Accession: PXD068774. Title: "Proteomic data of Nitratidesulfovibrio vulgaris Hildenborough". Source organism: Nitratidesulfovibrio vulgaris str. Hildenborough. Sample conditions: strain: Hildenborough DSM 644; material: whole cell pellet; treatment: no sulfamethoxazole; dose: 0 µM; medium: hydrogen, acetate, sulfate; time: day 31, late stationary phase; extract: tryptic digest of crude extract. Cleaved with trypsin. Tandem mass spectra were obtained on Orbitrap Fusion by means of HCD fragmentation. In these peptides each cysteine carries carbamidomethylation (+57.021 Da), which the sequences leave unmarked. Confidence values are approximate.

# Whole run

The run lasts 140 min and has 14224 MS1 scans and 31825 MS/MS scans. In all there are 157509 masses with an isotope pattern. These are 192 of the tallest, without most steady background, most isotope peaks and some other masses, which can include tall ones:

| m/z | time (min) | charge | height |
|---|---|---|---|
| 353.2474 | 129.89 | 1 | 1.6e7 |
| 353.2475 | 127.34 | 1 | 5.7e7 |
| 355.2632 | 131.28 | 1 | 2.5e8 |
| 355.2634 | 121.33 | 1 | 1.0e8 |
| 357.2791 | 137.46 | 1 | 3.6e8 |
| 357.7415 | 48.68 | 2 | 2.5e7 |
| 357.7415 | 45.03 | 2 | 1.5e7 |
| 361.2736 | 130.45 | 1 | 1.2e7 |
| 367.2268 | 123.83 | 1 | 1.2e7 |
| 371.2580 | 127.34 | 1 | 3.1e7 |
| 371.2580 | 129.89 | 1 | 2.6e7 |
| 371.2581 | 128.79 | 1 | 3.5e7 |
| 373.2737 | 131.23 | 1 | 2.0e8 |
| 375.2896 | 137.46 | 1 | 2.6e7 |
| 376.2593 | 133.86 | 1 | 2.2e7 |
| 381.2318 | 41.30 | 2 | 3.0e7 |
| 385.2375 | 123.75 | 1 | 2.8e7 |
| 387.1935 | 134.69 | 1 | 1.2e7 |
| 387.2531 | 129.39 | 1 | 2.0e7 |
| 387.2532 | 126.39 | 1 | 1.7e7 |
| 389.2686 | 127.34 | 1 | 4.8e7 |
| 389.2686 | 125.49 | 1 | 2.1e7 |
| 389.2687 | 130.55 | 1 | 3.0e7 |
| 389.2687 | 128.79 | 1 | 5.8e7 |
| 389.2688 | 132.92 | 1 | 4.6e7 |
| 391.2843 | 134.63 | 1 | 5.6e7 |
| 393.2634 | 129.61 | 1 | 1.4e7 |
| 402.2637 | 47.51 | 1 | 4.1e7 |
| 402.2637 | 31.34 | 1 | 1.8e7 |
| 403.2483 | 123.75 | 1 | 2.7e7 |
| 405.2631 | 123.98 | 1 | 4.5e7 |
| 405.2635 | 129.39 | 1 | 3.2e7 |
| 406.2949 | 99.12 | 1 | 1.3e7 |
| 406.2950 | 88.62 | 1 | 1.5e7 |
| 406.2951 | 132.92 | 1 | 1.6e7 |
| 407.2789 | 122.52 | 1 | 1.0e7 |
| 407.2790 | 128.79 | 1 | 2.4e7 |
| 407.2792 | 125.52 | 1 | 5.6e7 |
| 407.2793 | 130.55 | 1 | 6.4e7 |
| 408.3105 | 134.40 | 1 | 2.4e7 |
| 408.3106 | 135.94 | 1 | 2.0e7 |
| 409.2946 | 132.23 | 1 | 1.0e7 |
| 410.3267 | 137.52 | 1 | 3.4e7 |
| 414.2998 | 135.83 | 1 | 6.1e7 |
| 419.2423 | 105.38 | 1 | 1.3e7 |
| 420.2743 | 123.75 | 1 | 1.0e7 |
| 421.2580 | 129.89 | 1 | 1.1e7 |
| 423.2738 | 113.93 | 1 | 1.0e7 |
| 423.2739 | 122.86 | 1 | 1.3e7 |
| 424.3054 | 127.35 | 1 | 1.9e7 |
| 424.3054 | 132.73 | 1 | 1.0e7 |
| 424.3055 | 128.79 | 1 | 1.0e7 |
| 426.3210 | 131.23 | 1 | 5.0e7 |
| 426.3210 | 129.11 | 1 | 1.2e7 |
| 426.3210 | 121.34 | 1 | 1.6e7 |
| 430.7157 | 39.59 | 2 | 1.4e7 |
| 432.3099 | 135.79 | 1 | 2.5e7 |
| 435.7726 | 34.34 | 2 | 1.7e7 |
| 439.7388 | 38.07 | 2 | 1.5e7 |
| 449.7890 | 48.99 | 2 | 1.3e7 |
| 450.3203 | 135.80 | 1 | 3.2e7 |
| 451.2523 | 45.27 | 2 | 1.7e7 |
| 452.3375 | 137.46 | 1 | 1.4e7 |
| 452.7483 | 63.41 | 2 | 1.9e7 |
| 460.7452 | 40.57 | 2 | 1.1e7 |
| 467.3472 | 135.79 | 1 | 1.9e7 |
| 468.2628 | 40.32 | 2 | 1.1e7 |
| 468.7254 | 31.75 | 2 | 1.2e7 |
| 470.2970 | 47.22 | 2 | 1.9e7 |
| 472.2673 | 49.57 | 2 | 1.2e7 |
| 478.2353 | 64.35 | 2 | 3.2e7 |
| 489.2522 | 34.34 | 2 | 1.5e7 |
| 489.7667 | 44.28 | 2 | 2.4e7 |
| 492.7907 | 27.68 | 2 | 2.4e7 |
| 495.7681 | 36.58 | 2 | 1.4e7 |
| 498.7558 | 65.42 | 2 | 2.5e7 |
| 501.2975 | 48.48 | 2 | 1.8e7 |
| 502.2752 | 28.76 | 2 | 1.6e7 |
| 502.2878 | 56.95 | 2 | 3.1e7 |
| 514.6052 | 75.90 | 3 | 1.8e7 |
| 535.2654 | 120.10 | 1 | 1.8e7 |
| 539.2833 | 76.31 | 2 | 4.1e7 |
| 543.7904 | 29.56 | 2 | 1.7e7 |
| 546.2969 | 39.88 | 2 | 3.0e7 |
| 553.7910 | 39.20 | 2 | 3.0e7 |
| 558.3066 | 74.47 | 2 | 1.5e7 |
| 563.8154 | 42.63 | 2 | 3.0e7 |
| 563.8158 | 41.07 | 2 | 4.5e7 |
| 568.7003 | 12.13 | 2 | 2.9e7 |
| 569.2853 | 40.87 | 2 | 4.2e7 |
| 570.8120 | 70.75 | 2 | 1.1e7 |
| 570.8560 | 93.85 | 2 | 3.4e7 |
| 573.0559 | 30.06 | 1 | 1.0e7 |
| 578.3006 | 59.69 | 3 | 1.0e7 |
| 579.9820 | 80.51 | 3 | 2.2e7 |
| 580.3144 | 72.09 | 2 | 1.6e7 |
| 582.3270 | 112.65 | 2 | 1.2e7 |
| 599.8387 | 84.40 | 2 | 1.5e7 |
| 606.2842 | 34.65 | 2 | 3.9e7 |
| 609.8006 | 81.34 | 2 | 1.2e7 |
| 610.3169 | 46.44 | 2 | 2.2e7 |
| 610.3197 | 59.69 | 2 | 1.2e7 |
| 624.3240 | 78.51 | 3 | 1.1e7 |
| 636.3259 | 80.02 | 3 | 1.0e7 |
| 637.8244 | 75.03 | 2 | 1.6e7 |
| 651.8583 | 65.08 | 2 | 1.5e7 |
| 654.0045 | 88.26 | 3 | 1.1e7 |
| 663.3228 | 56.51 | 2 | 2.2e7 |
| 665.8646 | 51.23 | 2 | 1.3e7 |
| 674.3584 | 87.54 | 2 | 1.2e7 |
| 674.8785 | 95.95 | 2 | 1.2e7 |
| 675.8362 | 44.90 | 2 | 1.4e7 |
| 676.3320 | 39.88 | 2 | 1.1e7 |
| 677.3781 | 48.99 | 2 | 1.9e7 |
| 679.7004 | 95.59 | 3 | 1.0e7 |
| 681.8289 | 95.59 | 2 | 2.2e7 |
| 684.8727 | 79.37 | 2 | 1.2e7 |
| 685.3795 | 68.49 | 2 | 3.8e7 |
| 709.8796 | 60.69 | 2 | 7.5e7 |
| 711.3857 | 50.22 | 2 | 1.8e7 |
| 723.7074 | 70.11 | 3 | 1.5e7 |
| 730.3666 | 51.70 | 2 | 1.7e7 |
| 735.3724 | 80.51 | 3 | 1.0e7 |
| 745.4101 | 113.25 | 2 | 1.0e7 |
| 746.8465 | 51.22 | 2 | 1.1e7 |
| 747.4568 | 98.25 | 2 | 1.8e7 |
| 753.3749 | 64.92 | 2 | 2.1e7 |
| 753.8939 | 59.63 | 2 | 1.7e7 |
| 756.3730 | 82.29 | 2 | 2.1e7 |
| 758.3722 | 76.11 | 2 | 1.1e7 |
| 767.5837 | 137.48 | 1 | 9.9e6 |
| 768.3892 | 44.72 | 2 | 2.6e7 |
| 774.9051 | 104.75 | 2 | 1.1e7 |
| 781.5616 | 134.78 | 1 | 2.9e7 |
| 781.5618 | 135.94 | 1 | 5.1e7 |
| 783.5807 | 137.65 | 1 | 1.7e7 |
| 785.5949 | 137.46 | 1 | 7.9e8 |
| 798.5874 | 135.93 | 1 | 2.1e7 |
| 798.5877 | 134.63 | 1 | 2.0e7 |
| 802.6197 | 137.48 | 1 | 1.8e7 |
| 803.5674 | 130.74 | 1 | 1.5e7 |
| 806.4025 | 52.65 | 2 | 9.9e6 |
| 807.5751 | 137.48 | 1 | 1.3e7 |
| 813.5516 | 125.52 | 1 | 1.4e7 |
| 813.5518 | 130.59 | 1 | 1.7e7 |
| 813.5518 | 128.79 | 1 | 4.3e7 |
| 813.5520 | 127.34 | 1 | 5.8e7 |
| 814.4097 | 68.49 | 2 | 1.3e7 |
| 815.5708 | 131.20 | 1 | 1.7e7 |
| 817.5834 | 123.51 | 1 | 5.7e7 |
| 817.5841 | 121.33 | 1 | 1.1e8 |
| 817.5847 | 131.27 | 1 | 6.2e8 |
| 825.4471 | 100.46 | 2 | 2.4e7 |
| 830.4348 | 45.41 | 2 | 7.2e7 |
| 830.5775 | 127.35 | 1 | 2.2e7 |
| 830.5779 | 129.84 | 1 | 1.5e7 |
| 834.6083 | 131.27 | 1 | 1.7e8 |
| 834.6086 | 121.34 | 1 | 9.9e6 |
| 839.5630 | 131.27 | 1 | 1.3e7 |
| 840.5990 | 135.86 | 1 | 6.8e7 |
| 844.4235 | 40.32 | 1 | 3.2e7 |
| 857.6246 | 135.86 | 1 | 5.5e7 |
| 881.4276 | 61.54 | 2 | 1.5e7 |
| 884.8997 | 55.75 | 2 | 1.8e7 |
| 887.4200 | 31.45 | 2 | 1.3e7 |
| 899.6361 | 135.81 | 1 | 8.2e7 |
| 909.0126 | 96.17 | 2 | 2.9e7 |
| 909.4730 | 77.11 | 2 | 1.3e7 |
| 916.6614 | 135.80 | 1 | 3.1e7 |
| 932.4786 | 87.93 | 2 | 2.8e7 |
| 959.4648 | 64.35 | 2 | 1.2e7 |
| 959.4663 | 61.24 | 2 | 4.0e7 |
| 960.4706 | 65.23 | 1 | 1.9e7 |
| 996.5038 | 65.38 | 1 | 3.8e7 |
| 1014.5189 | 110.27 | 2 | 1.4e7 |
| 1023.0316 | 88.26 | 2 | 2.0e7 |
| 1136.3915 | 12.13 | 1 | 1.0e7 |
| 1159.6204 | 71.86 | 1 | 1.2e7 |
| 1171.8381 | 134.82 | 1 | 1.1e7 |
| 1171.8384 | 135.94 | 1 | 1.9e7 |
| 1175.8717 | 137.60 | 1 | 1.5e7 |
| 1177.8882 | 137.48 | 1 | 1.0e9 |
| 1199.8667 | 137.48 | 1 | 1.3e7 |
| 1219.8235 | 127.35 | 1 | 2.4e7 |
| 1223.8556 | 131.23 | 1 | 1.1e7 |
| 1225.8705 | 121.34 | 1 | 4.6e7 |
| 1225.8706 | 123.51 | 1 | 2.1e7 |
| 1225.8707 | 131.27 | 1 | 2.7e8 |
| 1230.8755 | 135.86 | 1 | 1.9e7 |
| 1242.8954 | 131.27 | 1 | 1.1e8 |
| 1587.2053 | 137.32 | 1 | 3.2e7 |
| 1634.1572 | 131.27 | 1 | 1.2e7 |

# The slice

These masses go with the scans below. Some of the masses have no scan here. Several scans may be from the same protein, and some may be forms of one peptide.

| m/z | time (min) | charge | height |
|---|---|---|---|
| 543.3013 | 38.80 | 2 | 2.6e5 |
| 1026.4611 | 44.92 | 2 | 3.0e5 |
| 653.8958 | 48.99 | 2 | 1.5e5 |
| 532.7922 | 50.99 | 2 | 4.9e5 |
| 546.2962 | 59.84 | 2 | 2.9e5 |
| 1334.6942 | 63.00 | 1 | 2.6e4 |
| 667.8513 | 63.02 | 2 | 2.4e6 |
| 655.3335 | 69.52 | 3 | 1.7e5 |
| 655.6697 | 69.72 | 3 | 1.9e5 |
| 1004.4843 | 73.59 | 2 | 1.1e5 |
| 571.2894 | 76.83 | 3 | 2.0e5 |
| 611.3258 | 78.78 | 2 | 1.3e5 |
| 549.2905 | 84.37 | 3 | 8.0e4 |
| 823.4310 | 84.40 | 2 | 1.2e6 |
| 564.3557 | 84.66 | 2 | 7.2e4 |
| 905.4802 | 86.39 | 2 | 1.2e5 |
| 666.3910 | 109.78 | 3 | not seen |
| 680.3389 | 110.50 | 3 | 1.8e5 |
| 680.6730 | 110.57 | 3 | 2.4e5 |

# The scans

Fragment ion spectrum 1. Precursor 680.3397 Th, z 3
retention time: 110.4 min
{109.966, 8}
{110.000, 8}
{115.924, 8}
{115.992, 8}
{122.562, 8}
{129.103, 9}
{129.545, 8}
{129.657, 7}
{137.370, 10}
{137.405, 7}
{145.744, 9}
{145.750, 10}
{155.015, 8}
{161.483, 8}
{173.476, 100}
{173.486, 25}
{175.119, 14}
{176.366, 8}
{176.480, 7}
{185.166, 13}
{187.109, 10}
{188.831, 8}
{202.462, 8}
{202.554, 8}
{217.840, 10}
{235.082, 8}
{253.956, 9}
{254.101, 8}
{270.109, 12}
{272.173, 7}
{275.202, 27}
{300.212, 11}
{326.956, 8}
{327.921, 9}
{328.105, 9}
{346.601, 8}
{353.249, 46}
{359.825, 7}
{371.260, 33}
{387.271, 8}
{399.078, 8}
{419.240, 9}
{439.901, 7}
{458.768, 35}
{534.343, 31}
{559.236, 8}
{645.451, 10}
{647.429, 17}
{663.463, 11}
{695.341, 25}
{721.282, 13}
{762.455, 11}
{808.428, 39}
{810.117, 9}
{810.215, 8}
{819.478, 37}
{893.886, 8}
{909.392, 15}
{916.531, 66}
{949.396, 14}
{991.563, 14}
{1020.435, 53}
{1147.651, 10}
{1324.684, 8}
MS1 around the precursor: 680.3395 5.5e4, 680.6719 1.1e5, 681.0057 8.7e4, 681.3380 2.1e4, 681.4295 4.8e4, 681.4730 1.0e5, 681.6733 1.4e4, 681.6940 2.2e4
Interpretation: VDPAHLTDCNPGDLFVIR - fairly high
Protein: Carbonic anhydrase (cynT, Q72B61)
Annotated peaks:
175.119 y(1)
387.271 y(3)
534.343 y(4)
647.429 y(5)
762.455 y(6)
819.478 y(7)
916.531 y(8)
458.768 y(8)²⁺
187.109 a(2)
270.109 internal PGD
419.240 internal PAHL

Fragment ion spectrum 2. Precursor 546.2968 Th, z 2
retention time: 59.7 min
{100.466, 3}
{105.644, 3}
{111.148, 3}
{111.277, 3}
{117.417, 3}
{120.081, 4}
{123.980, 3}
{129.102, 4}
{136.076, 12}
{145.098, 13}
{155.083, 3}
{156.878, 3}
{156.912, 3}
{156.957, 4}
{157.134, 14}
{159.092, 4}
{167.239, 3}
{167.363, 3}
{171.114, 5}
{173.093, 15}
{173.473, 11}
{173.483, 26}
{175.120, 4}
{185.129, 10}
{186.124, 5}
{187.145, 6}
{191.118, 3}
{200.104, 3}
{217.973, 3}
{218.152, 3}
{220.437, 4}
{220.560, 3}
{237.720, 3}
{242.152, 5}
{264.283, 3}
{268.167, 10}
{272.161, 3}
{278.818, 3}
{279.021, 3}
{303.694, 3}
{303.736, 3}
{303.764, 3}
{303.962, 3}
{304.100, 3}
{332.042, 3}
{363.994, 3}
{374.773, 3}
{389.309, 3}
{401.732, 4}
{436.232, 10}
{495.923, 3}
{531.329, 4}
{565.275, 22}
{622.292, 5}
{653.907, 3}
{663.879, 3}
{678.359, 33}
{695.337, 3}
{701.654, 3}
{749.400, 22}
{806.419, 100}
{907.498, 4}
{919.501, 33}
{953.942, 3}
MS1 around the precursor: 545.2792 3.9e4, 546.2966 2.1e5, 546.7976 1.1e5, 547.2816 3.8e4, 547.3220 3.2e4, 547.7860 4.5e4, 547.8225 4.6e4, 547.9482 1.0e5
Interpretation: ATLGALENFR - high
Protein: ADP-ribosylglycohydrolase family protein (DVU_3282, Q725Z2)
Annotated peaks:
175.120 y(1)
436.232 y(3)
565.275 y(4)
678.359 y(5)
749.400 y(6)
806.419 y(7)
919.501 y(8)
173.093 b(2)
155.083 b(2)-H2O
268.167 b(3)-H2O
145.098 a(2)
157.134 internal AL-CO
171.114 internal LG
185.129 internal AL
242.152 internal LGA
272.161 internal TLG
120.081 F immonium

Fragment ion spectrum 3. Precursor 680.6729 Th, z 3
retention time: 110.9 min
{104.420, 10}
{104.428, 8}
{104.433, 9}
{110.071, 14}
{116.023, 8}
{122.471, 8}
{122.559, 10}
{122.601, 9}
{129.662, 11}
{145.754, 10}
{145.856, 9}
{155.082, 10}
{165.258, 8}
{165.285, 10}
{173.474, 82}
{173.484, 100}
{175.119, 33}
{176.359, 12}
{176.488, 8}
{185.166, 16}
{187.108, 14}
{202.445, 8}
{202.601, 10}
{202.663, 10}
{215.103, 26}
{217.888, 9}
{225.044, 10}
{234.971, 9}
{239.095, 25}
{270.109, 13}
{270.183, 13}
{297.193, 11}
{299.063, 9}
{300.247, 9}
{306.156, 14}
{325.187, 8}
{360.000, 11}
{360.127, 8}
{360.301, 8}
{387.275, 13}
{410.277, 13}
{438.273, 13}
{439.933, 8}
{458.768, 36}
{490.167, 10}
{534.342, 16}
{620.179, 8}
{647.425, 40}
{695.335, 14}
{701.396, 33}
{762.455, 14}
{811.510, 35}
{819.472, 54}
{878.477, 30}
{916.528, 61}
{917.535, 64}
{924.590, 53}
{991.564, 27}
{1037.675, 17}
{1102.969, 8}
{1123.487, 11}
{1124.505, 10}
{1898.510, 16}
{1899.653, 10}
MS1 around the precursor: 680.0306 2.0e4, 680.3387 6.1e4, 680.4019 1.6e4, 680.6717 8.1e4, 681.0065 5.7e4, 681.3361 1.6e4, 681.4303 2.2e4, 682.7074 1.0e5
Interpretation: VDPAHLTDCNPGDLFVIR as its M+1 isotope - fairly high
Protein: Carbonic anhydrase (cynT, Q72B61)
Annotated peaks:
175.119 y(1)
387.275 y(3)
534.342 y(4)
647.425 y(5)
762.455 y(6)
819.472 y(7)
916.528 y(8)
458.768 y(8)²⁺
215.103 b(2)
1123.487 b(10)
695.335 y(12)-NH3²⁺
187.108 a(2)
270.109 internal PGD
306.156 internal PAH
110.071 H immonium
917.535 y(8) isotope

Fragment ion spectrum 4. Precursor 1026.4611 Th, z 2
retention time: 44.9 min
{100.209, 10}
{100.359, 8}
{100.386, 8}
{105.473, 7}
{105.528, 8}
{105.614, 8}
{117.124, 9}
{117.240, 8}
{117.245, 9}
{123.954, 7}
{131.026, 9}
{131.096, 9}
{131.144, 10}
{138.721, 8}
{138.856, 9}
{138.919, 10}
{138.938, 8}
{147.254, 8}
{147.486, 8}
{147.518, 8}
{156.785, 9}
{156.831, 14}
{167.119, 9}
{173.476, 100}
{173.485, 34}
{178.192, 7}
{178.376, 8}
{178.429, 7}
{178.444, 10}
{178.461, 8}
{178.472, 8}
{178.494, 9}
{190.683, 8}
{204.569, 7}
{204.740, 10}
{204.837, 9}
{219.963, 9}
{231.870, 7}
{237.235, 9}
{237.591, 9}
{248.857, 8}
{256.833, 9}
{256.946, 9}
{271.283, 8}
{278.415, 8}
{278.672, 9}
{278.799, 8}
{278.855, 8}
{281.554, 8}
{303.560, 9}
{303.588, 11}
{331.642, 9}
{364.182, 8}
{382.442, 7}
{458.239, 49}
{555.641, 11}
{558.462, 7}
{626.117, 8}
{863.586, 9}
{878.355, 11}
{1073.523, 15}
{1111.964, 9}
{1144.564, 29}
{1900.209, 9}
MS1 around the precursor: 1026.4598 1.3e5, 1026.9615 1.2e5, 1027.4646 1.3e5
Interpretation: FADTGESEAASSAGEALPGER - low
Protein: Uncharacterized protein (DVU_1370, Q72CB3), if the peptide is right
Annotated peaks:
458.239 y(4)
1073.523 y(11)
1144.564 y(12)

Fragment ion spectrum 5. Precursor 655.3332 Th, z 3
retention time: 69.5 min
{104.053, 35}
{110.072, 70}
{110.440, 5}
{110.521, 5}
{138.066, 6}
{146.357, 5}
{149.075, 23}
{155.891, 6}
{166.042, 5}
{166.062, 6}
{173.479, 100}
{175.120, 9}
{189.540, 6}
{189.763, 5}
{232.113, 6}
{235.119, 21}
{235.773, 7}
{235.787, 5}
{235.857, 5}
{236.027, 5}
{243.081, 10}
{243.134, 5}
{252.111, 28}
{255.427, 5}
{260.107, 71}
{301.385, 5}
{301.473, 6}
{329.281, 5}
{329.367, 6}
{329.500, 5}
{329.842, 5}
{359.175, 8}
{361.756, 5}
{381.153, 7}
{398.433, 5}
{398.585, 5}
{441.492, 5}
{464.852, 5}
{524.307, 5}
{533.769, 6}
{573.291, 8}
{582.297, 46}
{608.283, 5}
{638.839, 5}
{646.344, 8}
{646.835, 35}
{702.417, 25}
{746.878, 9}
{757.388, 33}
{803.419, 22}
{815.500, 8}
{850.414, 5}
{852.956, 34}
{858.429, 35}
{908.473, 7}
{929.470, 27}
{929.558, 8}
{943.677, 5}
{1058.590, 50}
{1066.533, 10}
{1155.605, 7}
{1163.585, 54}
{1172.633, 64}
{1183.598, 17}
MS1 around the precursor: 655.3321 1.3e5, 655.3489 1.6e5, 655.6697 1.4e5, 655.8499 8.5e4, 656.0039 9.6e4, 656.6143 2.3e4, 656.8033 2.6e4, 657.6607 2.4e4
Interpretation: MQVLESLPHATPEVQER - high
Protein: Carbonic anhydrase (cynT, Q72B61)
Annotated peaks:
175.120 y(1)
757.388 y(6)
858.429 y(7)
929.470 y(8)
1066.533 y(9)
533.769 y(9)²⁺
1163.585 y(10)
582.297 y(10)²⁺
638.839 y(11)²⁺
746.878 y(13)²⁺
803.419 y(14)²⁺
852.956 y(15)²⁺
260.107 b(2)
359.175 b(3)
573.291 y(10)-H2O²⁺
908.473 y(16)-NH3²⁺
243.081 b(2)-NH3
232.113 a(2)
235.119 internal PH
243.134 internal LE
104.053 M immonium
110.072 H immonium
Probable co-eluting peptide: HNENIELLATR/2 at m/z 655.35, with b(2) 252.111, b(3) 381.153, b(5) 608.283, y(6) 702.417, y(7) 815.500, b(7) 850.414, y(9) 1058.590, y(10) 1172.633

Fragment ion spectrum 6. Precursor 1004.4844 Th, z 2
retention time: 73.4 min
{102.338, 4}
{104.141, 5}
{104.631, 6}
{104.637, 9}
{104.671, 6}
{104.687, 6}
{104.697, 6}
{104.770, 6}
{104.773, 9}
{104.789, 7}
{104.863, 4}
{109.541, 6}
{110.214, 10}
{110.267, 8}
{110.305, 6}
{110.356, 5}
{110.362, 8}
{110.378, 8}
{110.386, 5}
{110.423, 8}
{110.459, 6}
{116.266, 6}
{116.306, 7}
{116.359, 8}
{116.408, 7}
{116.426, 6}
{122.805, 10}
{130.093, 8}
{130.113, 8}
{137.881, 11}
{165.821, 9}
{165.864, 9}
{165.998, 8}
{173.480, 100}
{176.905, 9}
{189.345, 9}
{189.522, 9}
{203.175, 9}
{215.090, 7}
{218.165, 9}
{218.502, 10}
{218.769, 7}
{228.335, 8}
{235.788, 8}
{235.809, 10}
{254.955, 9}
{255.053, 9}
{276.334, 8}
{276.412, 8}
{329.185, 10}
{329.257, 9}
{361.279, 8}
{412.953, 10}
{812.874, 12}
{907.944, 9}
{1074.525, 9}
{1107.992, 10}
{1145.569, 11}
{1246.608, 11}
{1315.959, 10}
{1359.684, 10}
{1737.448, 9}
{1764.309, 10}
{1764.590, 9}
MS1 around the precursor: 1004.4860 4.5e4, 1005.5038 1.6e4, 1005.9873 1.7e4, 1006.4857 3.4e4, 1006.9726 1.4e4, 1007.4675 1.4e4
Interpretation: EGDLYALTAAADDSQAVAAR - low
Protein: Uncharacterized protein (DVU_1370, Q72CB3), if the peptide is right
Annotated peaks:
1074.525 y(11)
1145.569 y(12)
1246.608 y(13)
1359.684 y(14)

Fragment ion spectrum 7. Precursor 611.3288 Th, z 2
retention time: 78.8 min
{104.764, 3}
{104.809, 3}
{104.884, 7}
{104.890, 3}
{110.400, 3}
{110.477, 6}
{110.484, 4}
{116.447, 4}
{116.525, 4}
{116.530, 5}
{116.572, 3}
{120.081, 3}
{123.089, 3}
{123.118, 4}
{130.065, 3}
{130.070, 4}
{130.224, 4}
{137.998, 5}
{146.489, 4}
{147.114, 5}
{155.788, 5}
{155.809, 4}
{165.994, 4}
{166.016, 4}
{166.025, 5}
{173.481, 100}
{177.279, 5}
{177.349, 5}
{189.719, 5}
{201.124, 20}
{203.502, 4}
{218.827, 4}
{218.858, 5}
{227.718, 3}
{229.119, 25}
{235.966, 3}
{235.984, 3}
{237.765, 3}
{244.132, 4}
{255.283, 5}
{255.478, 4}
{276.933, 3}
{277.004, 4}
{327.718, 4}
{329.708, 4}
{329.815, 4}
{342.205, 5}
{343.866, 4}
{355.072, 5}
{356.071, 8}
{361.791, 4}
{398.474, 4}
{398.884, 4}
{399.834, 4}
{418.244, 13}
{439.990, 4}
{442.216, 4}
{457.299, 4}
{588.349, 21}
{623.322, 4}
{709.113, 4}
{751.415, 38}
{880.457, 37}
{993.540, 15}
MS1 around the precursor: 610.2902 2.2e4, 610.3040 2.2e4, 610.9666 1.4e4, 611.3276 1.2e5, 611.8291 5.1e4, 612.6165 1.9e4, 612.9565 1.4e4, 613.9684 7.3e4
Interpretation: DLLEYGLSVGR - high
Protein: Uncharacterized protein (DVU_1370, Q72CB3)
Annotated peaks:
418.244 y(4)
588.349 y(6)
751.415 y(7)
880.457 y(8)
993.540 y(9)
229.119 b(2)
342.205 b(3)
201.124 a(2)
244.132 internal SVG

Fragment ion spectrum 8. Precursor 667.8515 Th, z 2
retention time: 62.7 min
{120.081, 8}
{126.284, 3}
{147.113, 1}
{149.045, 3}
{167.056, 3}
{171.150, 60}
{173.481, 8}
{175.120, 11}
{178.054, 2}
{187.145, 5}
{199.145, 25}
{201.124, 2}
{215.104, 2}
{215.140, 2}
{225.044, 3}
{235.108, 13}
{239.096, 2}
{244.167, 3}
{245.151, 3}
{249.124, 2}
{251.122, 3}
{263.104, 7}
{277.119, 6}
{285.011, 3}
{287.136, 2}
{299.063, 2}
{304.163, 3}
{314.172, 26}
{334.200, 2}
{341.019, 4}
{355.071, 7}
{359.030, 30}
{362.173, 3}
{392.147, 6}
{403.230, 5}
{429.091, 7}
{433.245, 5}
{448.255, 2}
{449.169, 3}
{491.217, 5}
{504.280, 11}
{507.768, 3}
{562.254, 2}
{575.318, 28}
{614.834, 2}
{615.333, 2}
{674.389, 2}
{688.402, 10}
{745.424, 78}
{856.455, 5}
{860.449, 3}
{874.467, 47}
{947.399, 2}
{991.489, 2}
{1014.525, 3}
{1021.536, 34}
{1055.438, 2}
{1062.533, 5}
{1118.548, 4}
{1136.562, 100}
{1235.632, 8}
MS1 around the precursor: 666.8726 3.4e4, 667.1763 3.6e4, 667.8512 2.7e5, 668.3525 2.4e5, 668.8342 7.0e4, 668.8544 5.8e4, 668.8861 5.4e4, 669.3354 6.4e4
Interpretation: VVDFEGLATVER - high
Protein: Acetolactate synthase small subunit (ilvN-2, Q72CA7)
Annotated peaks:
175.120 y(1)
304.163 y(2)
403.230 y(3)
504.280 y(4)
575.318 y(5)
688.402 y(6)
745.424 y(7)
874.467 y(8)
1021.536 y(9)
1136.562 y(10)
1235.632 y(11)
199.145 b(2)
314.172 b(3)
287.136 y(2)-NH3
856.455 y(8)-H2O
1118.548 y(10)-H2O
171.150 a(2)
201.124 internal TV
215.104 internal VD
235.108 internal DF-CO
249.124 internal FE-CO
263.104 internal DF
277.119 internal FE
362.173 internal VDF
392.147 internal DFE
449.169 internal DFEG
491.217 internal VDFE
120.081 F immonium

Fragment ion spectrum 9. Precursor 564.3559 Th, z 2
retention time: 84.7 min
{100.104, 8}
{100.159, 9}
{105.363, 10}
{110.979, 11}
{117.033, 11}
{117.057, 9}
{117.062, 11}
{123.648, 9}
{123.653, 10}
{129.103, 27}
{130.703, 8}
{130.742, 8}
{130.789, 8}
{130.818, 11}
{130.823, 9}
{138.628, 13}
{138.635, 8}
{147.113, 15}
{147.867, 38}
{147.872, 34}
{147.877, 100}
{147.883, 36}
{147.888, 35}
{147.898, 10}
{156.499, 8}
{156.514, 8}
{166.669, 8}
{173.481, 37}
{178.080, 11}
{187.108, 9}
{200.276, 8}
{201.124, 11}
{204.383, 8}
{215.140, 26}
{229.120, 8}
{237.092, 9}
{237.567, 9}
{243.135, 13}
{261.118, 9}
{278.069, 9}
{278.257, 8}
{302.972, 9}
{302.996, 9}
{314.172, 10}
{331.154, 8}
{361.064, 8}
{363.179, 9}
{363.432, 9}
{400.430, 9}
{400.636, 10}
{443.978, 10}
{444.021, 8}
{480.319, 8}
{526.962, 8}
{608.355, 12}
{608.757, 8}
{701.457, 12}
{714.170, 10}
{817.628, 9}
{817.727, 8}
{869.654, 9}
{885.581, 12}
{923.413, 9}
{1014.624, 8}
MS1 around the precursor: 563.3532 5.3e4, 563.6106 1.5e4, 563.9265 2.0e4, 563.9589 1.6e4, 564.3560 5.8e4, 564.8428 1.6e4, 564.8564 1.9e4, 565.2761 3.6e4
Interpretation: IEAIISLLQK - fairly high
Protein: Acetolactate synthase small subunit (ilvN-2, Q72CA7)
Annotated peaks:
147.113 y(1)
701.457 y(6)
885.581 y(8)
1014.624 y(9)
243.135 b(2)
314.172 b(3)
129.103 y(1)-H2O
215.140 a(2)

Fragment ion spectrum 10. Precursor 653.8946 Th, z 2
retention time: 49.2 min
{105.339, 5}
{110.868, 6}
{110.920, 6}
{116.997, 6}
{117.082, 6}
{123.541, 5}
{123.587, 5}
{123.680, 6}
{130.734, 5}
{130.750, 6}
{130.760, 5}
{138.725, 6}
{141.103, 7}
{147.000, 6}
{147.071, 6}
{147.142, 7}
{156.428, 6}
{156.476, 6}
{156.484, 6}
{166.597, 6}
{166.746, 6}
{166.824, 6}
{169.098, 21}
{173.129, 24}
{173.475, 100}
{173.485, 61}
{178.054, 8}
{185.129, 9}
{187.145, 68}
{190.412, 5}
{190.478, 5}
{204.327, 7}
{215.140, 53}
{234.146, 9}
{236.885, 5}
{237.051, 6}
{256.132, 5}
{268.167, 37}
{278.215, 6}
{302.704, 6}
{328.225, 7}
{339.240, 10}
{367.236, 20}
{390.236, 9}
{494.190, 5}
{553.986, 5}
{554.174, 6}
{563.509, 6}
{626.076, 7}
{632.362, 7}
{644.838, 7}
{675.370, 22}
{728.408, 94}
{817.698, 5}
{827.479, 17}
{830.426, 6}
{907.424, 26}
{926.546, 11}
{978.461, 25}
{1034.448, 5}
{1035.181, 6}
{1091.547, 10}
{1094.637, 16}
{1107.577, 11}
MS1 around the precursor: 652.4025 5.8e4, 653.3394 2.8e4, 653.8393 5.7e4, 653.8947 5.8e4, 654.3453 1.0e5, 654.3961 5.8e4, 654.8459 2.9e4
Interpretation: LVPAVVPQGSIAR - fairly high
Protein: Membrane protein, putative (DVU_3012, Q726U4)
Annotated peaks:
728.408 y(7)
827.479 y(8)
926.546 y(9)
1094.637 y(11)

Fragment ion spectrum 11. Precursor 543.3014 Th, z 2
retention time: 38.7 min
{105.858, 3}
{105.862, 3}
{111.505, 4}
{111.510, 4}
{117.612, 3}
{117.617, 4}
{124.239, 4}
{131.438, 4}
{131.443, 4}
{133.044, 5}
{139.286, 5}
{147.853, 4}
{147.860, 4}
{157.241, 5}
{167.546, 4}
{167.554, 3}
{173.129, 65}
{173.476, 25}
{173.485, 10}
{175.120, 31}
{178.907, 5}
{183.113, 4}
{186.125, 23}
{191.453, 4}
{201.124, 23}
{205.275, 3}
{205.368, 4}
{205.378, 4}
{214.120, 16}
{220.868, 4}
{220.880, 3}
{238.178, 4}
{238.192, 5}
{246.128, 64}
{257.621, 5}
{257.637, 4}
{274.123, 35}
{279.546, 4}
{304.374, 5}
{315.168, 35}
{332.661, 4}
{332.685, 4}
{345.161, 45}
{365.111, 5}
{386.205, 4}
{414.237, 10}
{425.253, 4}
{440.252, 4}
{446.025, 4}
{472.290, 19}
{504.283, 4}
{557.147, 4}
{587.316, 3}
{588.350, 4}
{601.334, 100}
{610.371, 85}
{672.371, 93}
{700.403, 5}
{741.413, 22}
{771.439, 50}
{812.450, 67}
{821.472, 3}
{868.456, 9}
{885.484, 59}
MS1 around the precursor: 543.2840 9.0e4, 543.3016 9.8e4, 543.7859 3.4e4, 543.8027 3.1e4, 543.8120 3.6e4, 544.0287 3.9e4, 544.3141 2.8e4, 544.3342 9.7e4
Interpretation: SLNVAPTLDR - high
Protein: Acetolactate synthase small subunit (ilvN-2, Q72CA7)
Annotated peaks:
175.120 y(1)
504.283 y(4)
601.334 y(5)
672.371 y(6)
771.439 y(7)
885.484 y(8)
201.124 b(2)
315.168 b(3)
414.237 b(4)
386.205 y(3)-NH3
868.456 y(8)-NH3
183.113 b(2)-H2O
173.129 a(2)
186.125 internal NV-CO
214.120 internal NV

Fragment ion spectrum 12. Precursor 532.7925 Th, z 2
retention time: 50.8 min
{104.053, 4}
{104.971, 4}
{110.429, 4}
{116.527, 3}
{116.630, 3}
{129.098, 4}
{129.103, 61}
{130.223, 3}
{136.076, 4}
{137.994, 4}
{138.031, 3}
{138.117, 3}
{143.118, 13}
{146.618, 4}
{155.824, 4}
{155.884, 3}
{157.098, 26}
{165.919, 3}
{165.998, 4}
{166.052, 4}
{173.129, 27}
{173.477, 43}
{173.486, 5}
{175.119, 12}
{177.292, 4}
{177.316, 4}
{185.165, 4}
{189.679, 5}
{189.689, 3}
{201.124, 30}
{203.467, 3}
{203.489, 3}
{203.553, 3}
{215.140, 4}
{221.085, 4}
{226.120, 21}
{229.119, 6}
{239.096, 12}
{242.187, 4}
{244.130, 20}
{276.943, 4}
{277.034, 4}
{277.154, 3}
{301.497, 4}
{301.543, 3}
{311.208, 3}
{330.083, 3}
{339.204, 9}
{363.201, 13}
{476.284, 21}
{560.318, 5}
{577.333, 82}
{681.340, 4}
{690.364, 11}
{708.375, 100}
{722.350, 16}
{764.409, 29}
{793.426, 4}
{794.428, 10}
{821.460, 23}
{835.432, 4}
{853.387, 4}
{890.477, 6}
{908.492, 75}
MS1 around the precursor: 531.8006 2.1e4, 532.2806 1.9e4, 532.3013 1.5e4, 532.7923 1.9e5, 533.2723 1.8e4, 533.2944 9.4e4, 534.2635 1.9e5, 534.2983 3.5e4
Interpretation: GVSLMTISTR - high
Protein: Acetolactate synthase small subunit (ilvN-2, Q72CA7)
Annotated peaks:
175.119 y(1)
363.201 y(3)
476.284 y(4)
577.333 y(5)
708.375 y(6)
821.460 y(7)
908.492 y(8)
157.098 b(2)
244.130 b(3)
890.477 b(9)
690.364 y(6)-H2O
226.120 b(3)-H2O
339.204 b(4)-H2O
129.103 a(2)
173.129 internal SL-CO
201.124 internal SL
215.140 internal TI
104.053 M immonium

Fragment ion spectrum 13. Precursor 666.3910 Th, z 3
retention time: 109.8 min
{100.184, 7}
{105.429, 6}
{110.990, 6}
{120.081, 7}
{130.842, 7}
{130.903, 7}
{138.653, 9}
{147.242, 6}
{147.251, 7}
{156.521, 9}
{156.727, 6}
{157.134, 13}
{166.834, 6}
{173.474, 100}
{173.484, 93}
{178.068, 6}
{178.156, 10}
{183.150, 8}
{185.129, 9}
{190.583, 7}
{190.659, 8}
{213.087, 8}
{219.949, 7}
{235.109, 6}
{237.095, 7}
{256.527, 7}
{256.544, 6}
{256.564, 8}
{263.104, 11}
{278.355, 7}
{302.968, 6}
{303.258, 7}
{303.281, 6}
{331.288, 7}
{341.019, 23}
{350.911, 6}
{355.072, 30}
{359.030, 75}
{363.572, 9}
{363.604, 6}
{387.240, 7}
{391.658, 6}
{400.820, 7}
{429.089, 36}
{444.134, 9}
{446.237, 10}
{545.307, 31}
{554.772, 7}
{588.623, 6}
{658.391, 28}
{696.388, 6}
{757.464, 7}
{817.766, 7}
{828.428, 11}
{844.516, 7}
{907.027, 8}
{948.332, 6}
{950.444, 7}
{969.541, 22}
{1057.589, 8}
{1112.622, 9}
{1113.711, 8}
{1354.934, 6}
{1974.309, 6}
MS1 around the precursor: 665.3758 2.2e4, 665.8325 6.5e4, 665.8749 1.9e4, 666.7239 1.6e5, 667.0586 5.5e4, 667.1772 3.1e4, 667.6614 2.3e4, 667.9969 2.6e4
Interpretation: IAPLLAVHAAAPDVLVEAAR - fairly high
Protein: ADP-ribosylglycohydrolase family protein (DVU_3282, Q725Z2)
Annotated peaks:
446.237 y(4)
545.307 y(5)
658.391 y(6)
757.464 y(7)
969.541 y(9)
907.027 y(18)²⁺
185.129 b(2)
157.134 a(2)

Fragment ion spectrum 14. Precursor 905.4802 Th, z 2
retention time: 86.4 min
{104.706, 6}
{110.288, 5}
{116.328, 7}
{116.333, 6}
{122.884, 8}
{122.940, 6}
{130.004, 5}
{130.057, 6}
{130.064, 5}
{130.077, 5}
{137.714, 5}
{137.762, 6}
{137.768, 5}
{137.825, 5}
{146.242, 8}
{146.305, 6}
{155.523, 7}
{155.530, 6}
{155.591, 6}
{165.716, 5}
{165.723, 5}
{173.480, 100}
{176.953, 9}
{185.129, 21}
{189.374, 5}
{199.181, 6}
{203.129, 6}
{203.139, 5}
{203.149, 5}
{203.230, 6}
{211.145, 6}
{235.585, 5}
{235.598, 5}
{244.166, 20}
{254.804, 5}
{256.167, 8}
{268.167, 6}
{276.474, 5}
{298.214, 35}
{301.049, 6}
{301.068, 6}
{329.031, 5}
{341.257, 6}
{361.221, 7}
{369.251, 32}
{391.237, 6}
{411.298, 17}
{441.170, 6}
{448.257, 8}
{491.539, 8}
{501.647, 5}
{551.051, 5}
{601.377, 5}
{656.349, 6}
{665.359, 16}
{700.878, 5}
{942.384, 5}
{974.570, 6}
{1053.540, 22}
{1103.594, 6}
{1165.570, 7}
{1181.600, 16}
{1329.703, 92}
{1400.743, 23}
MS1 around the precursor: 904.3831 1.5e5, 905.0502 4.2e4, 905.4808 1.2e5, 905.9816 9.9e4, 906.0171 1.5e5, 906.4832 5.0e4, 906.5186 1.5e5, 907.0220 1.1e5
Interpretation: VVGPLYQGQSYGIGFPK - fairly high
Protein: Glutamine ABC transporter, periplasmic glutamine-binding protein (glnH, Q72FV6)
Annotated peaks:
244.166 y(2)
391.237 y(3)
448.257 y(4)
1053.540 y(10)
1181.600 y(11)
256.167 b(3)
Probable co-eluting peptide: ALIIAPEENTTLALSVR/2 at m/z 906.02, with b(2) 185.129, b(3) 298.214, y(3) 361.221, b(4) 411.298, y(9) 974.570, y(12) 1329.703, y(13) 1400.743

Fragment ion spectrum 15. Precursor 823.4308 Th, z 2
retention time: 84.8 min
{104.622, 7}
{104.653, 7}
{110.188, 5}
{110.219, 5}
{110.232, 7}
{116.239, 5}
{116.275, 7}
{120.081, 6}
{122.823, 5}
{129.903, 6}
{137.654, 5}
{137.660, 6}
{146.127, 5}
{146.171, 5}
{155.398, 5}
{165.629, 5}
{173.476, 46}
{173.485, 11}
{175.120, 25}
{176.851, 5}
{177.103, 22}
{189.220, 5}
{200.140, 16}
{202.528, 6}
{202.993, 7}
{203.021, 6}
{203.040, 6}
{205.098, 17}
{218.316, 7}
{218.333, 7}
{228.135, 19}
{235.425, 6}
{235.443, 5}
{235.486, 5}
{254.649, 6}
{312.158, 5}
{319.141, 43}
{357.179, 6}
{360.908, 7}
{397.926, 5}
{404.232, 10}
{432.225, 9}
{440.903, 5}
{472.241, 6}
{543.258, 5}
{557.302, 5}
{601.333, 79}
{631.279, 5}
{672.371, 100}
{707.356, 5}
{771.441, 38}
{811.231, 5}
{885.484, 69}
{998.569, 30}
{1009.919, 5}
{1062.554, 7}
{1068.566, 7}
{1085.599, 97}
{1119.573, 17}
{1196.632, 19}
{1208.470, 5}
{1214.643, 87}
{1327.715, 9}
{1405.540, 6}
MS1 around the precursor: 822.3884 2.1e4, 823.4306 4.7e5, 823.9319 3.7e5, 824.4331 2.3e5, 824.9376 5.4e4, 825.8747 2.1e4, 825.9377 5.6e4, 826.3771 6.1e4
Relative to scan 11, the neutral mass is about 560.26 Da heavier. Recurring here: scan 11's y(1), y(5), y(6), y(7) and y(8).
Interpretation: GFNIESLNVAPTLDR - high
Protein: Acetolactate synthase small subunit (ilvN-2, Q72CA7)
Annotated peaks:
175.120 y(1)
601.333 y(5)
672.371 y(6)
771.441 y(7)
885.484 y(8)
998.569 y(9)
1085.599 y(10)
1214.643 y(11)
1327.715 y(12)
205.098 b(2)
319.141 b(3)
432.225 b(4)
1068.566 y(10)-NH3
1196.632 y(11)-H2O
543.258 b(5)-H2O
631.279 b(6)-NH3
177.103 a(2)
404.232 a(4)
200.140 internal NI-CO
228.135 internal NI
357.179 internal NIE
120.081 F immonium

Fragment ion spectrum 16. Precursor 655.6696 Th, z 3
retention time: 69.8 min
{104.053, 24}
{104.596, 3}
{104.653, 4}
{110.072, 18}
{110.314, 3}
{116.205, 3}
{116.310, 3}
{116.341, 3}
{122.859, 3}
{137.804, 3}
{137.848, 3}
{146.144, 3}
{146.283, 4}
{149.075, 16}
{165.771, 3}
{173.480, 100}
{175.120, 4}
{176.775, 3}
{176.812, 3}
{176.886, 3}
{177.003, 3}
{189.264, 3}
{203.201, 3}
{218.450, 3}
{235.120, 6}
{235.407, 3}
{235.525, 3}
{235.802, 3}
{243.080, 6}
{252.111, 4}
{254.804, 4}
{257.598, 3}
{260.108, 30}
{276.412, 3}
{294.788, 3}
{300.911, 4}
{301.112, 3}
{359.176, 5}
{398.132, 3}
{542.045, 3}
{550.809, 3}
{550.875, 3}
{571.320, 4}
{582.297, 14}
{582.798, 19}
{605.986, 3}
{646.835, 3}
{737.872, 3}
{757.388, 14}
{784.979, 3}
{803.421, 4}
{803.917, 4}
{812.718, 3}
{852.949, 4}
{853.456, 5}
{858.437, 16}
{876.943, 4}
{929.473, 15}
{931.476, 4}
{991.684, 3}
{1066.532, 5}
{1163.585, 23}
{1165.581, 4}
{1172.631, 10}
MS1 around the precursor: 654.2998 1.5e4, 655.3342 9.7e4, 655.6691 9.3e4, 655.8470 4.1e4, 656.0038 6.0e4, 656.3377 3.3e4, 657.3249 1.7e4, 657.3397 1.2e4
Interpretation: MQVLESLPHATPEVQER as its M+1 isotope - high
Protein: Carbonic anhydrase (cynT, Q72B61)
Annotated peaks:
175.120 y(1)
757.388 y(6)
858.437 y(7)
929.473 y(8)
1066.532 y(9)
1163.585 y(10)
582.297 y(10)²⁺
803.421 y(14)²⁺
852.949 y(15)²⁺
260.108 b(2)
359.176 b(3)
737.872 y(13)-H2O²⁺
243.080 b(2)-NH3
104.053 M immonium
110.072 H immonium
582.798 y(10)²⁺ isotope
803.917 y(14)²⁺ isotope
853.456 y(15)²⁺ isotope

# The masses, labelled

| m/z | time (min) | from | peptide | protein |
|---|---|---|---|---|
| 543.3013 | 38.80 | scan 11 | SLNVAPTLDR | ilvN-2 |
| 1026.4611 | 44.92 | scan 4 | FADTGESEAASSAGEALPGER (uncertain) | Uncharacterized protein (Q72CB3), if the peptide is right |
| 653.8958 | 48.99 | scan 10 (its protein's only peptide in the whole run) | LVPAVVPQGSIAR | Membrane protein, putative (Q726U4) (rests on one peptide) |
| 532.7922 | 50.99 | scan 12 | GVSLMTISTR | ilvN-2 |
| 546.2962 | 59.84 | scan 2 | ATLGALENFR | ADP-ribosylglycohydrolase family protein (Q725Z2) |
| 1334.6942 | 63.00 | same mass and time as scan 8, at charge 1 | VVDFEGLATVER | ilvN-2 |
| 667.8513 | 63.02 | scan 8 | VVDFEGLATVER | ilvN-2 |
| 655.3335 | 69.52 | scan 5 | MQVLESLPHATPEVQER | cynT |
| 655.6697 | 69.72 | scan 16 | MQVLESLPHATPEVQER as its M+1 isotope | cynT |
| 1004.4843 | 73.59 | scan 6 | EGDLYALTAAADDSQAVAAR (uncertain) | Uncharacterized protein (Q72CB3), if the peptide is right |
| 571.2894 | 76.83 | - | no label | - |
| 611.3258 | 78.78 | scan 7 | DLLEYGLSVGR | Uncharacterized protein (Q72CB3) |
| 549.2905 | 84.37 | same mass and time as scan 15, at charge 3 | GFNIESLNVAPTLDR | ilvN-2 |
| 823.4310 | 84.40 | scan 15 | GFNIESLNVAPTLDR | ilvN-2 |
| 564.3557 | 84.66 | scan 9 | IEAIISLLQK | ilvN-2 |
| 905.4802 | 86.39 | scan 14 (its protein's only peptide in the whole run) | VVGPLYQGQSYGIGFPK | glnH (rests on one peptide) |
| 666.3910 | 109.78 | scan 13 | IAPLLAVHAAAPDVLVEAAR | ADP-ribosylglycohydrolase family protein (Q725Z2) |
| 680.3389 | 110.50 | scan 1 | VDPAHLTDCNPGDLFVIR | cynT |
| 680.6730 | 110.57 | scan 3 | VDPAHLTDCNPGDLFVIR as its M+1 isotope | cynT |

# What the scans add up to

- Scans 1, 3, 5 and 16: 2 peptides of Carbonic anhydrase (cynT, Q72B61). These scans cover residues 80-97 and 168-184 of its 245 residues.
- Scans 2 and 13: 2 peptides of ADP-ribosylglycohydrolase family protein (DVU_3282, Q725Z2). These scans cover residues 100-109 and 130-149 of its 299 residues.
- Scans 8, 9, 11, 12 and 15: 5 peptides of Acetolactate synthase small subunit (ilvN-2, Q72CA7). These scans cover residues 27-51, 73-84 and 131-140 of its 162 residues.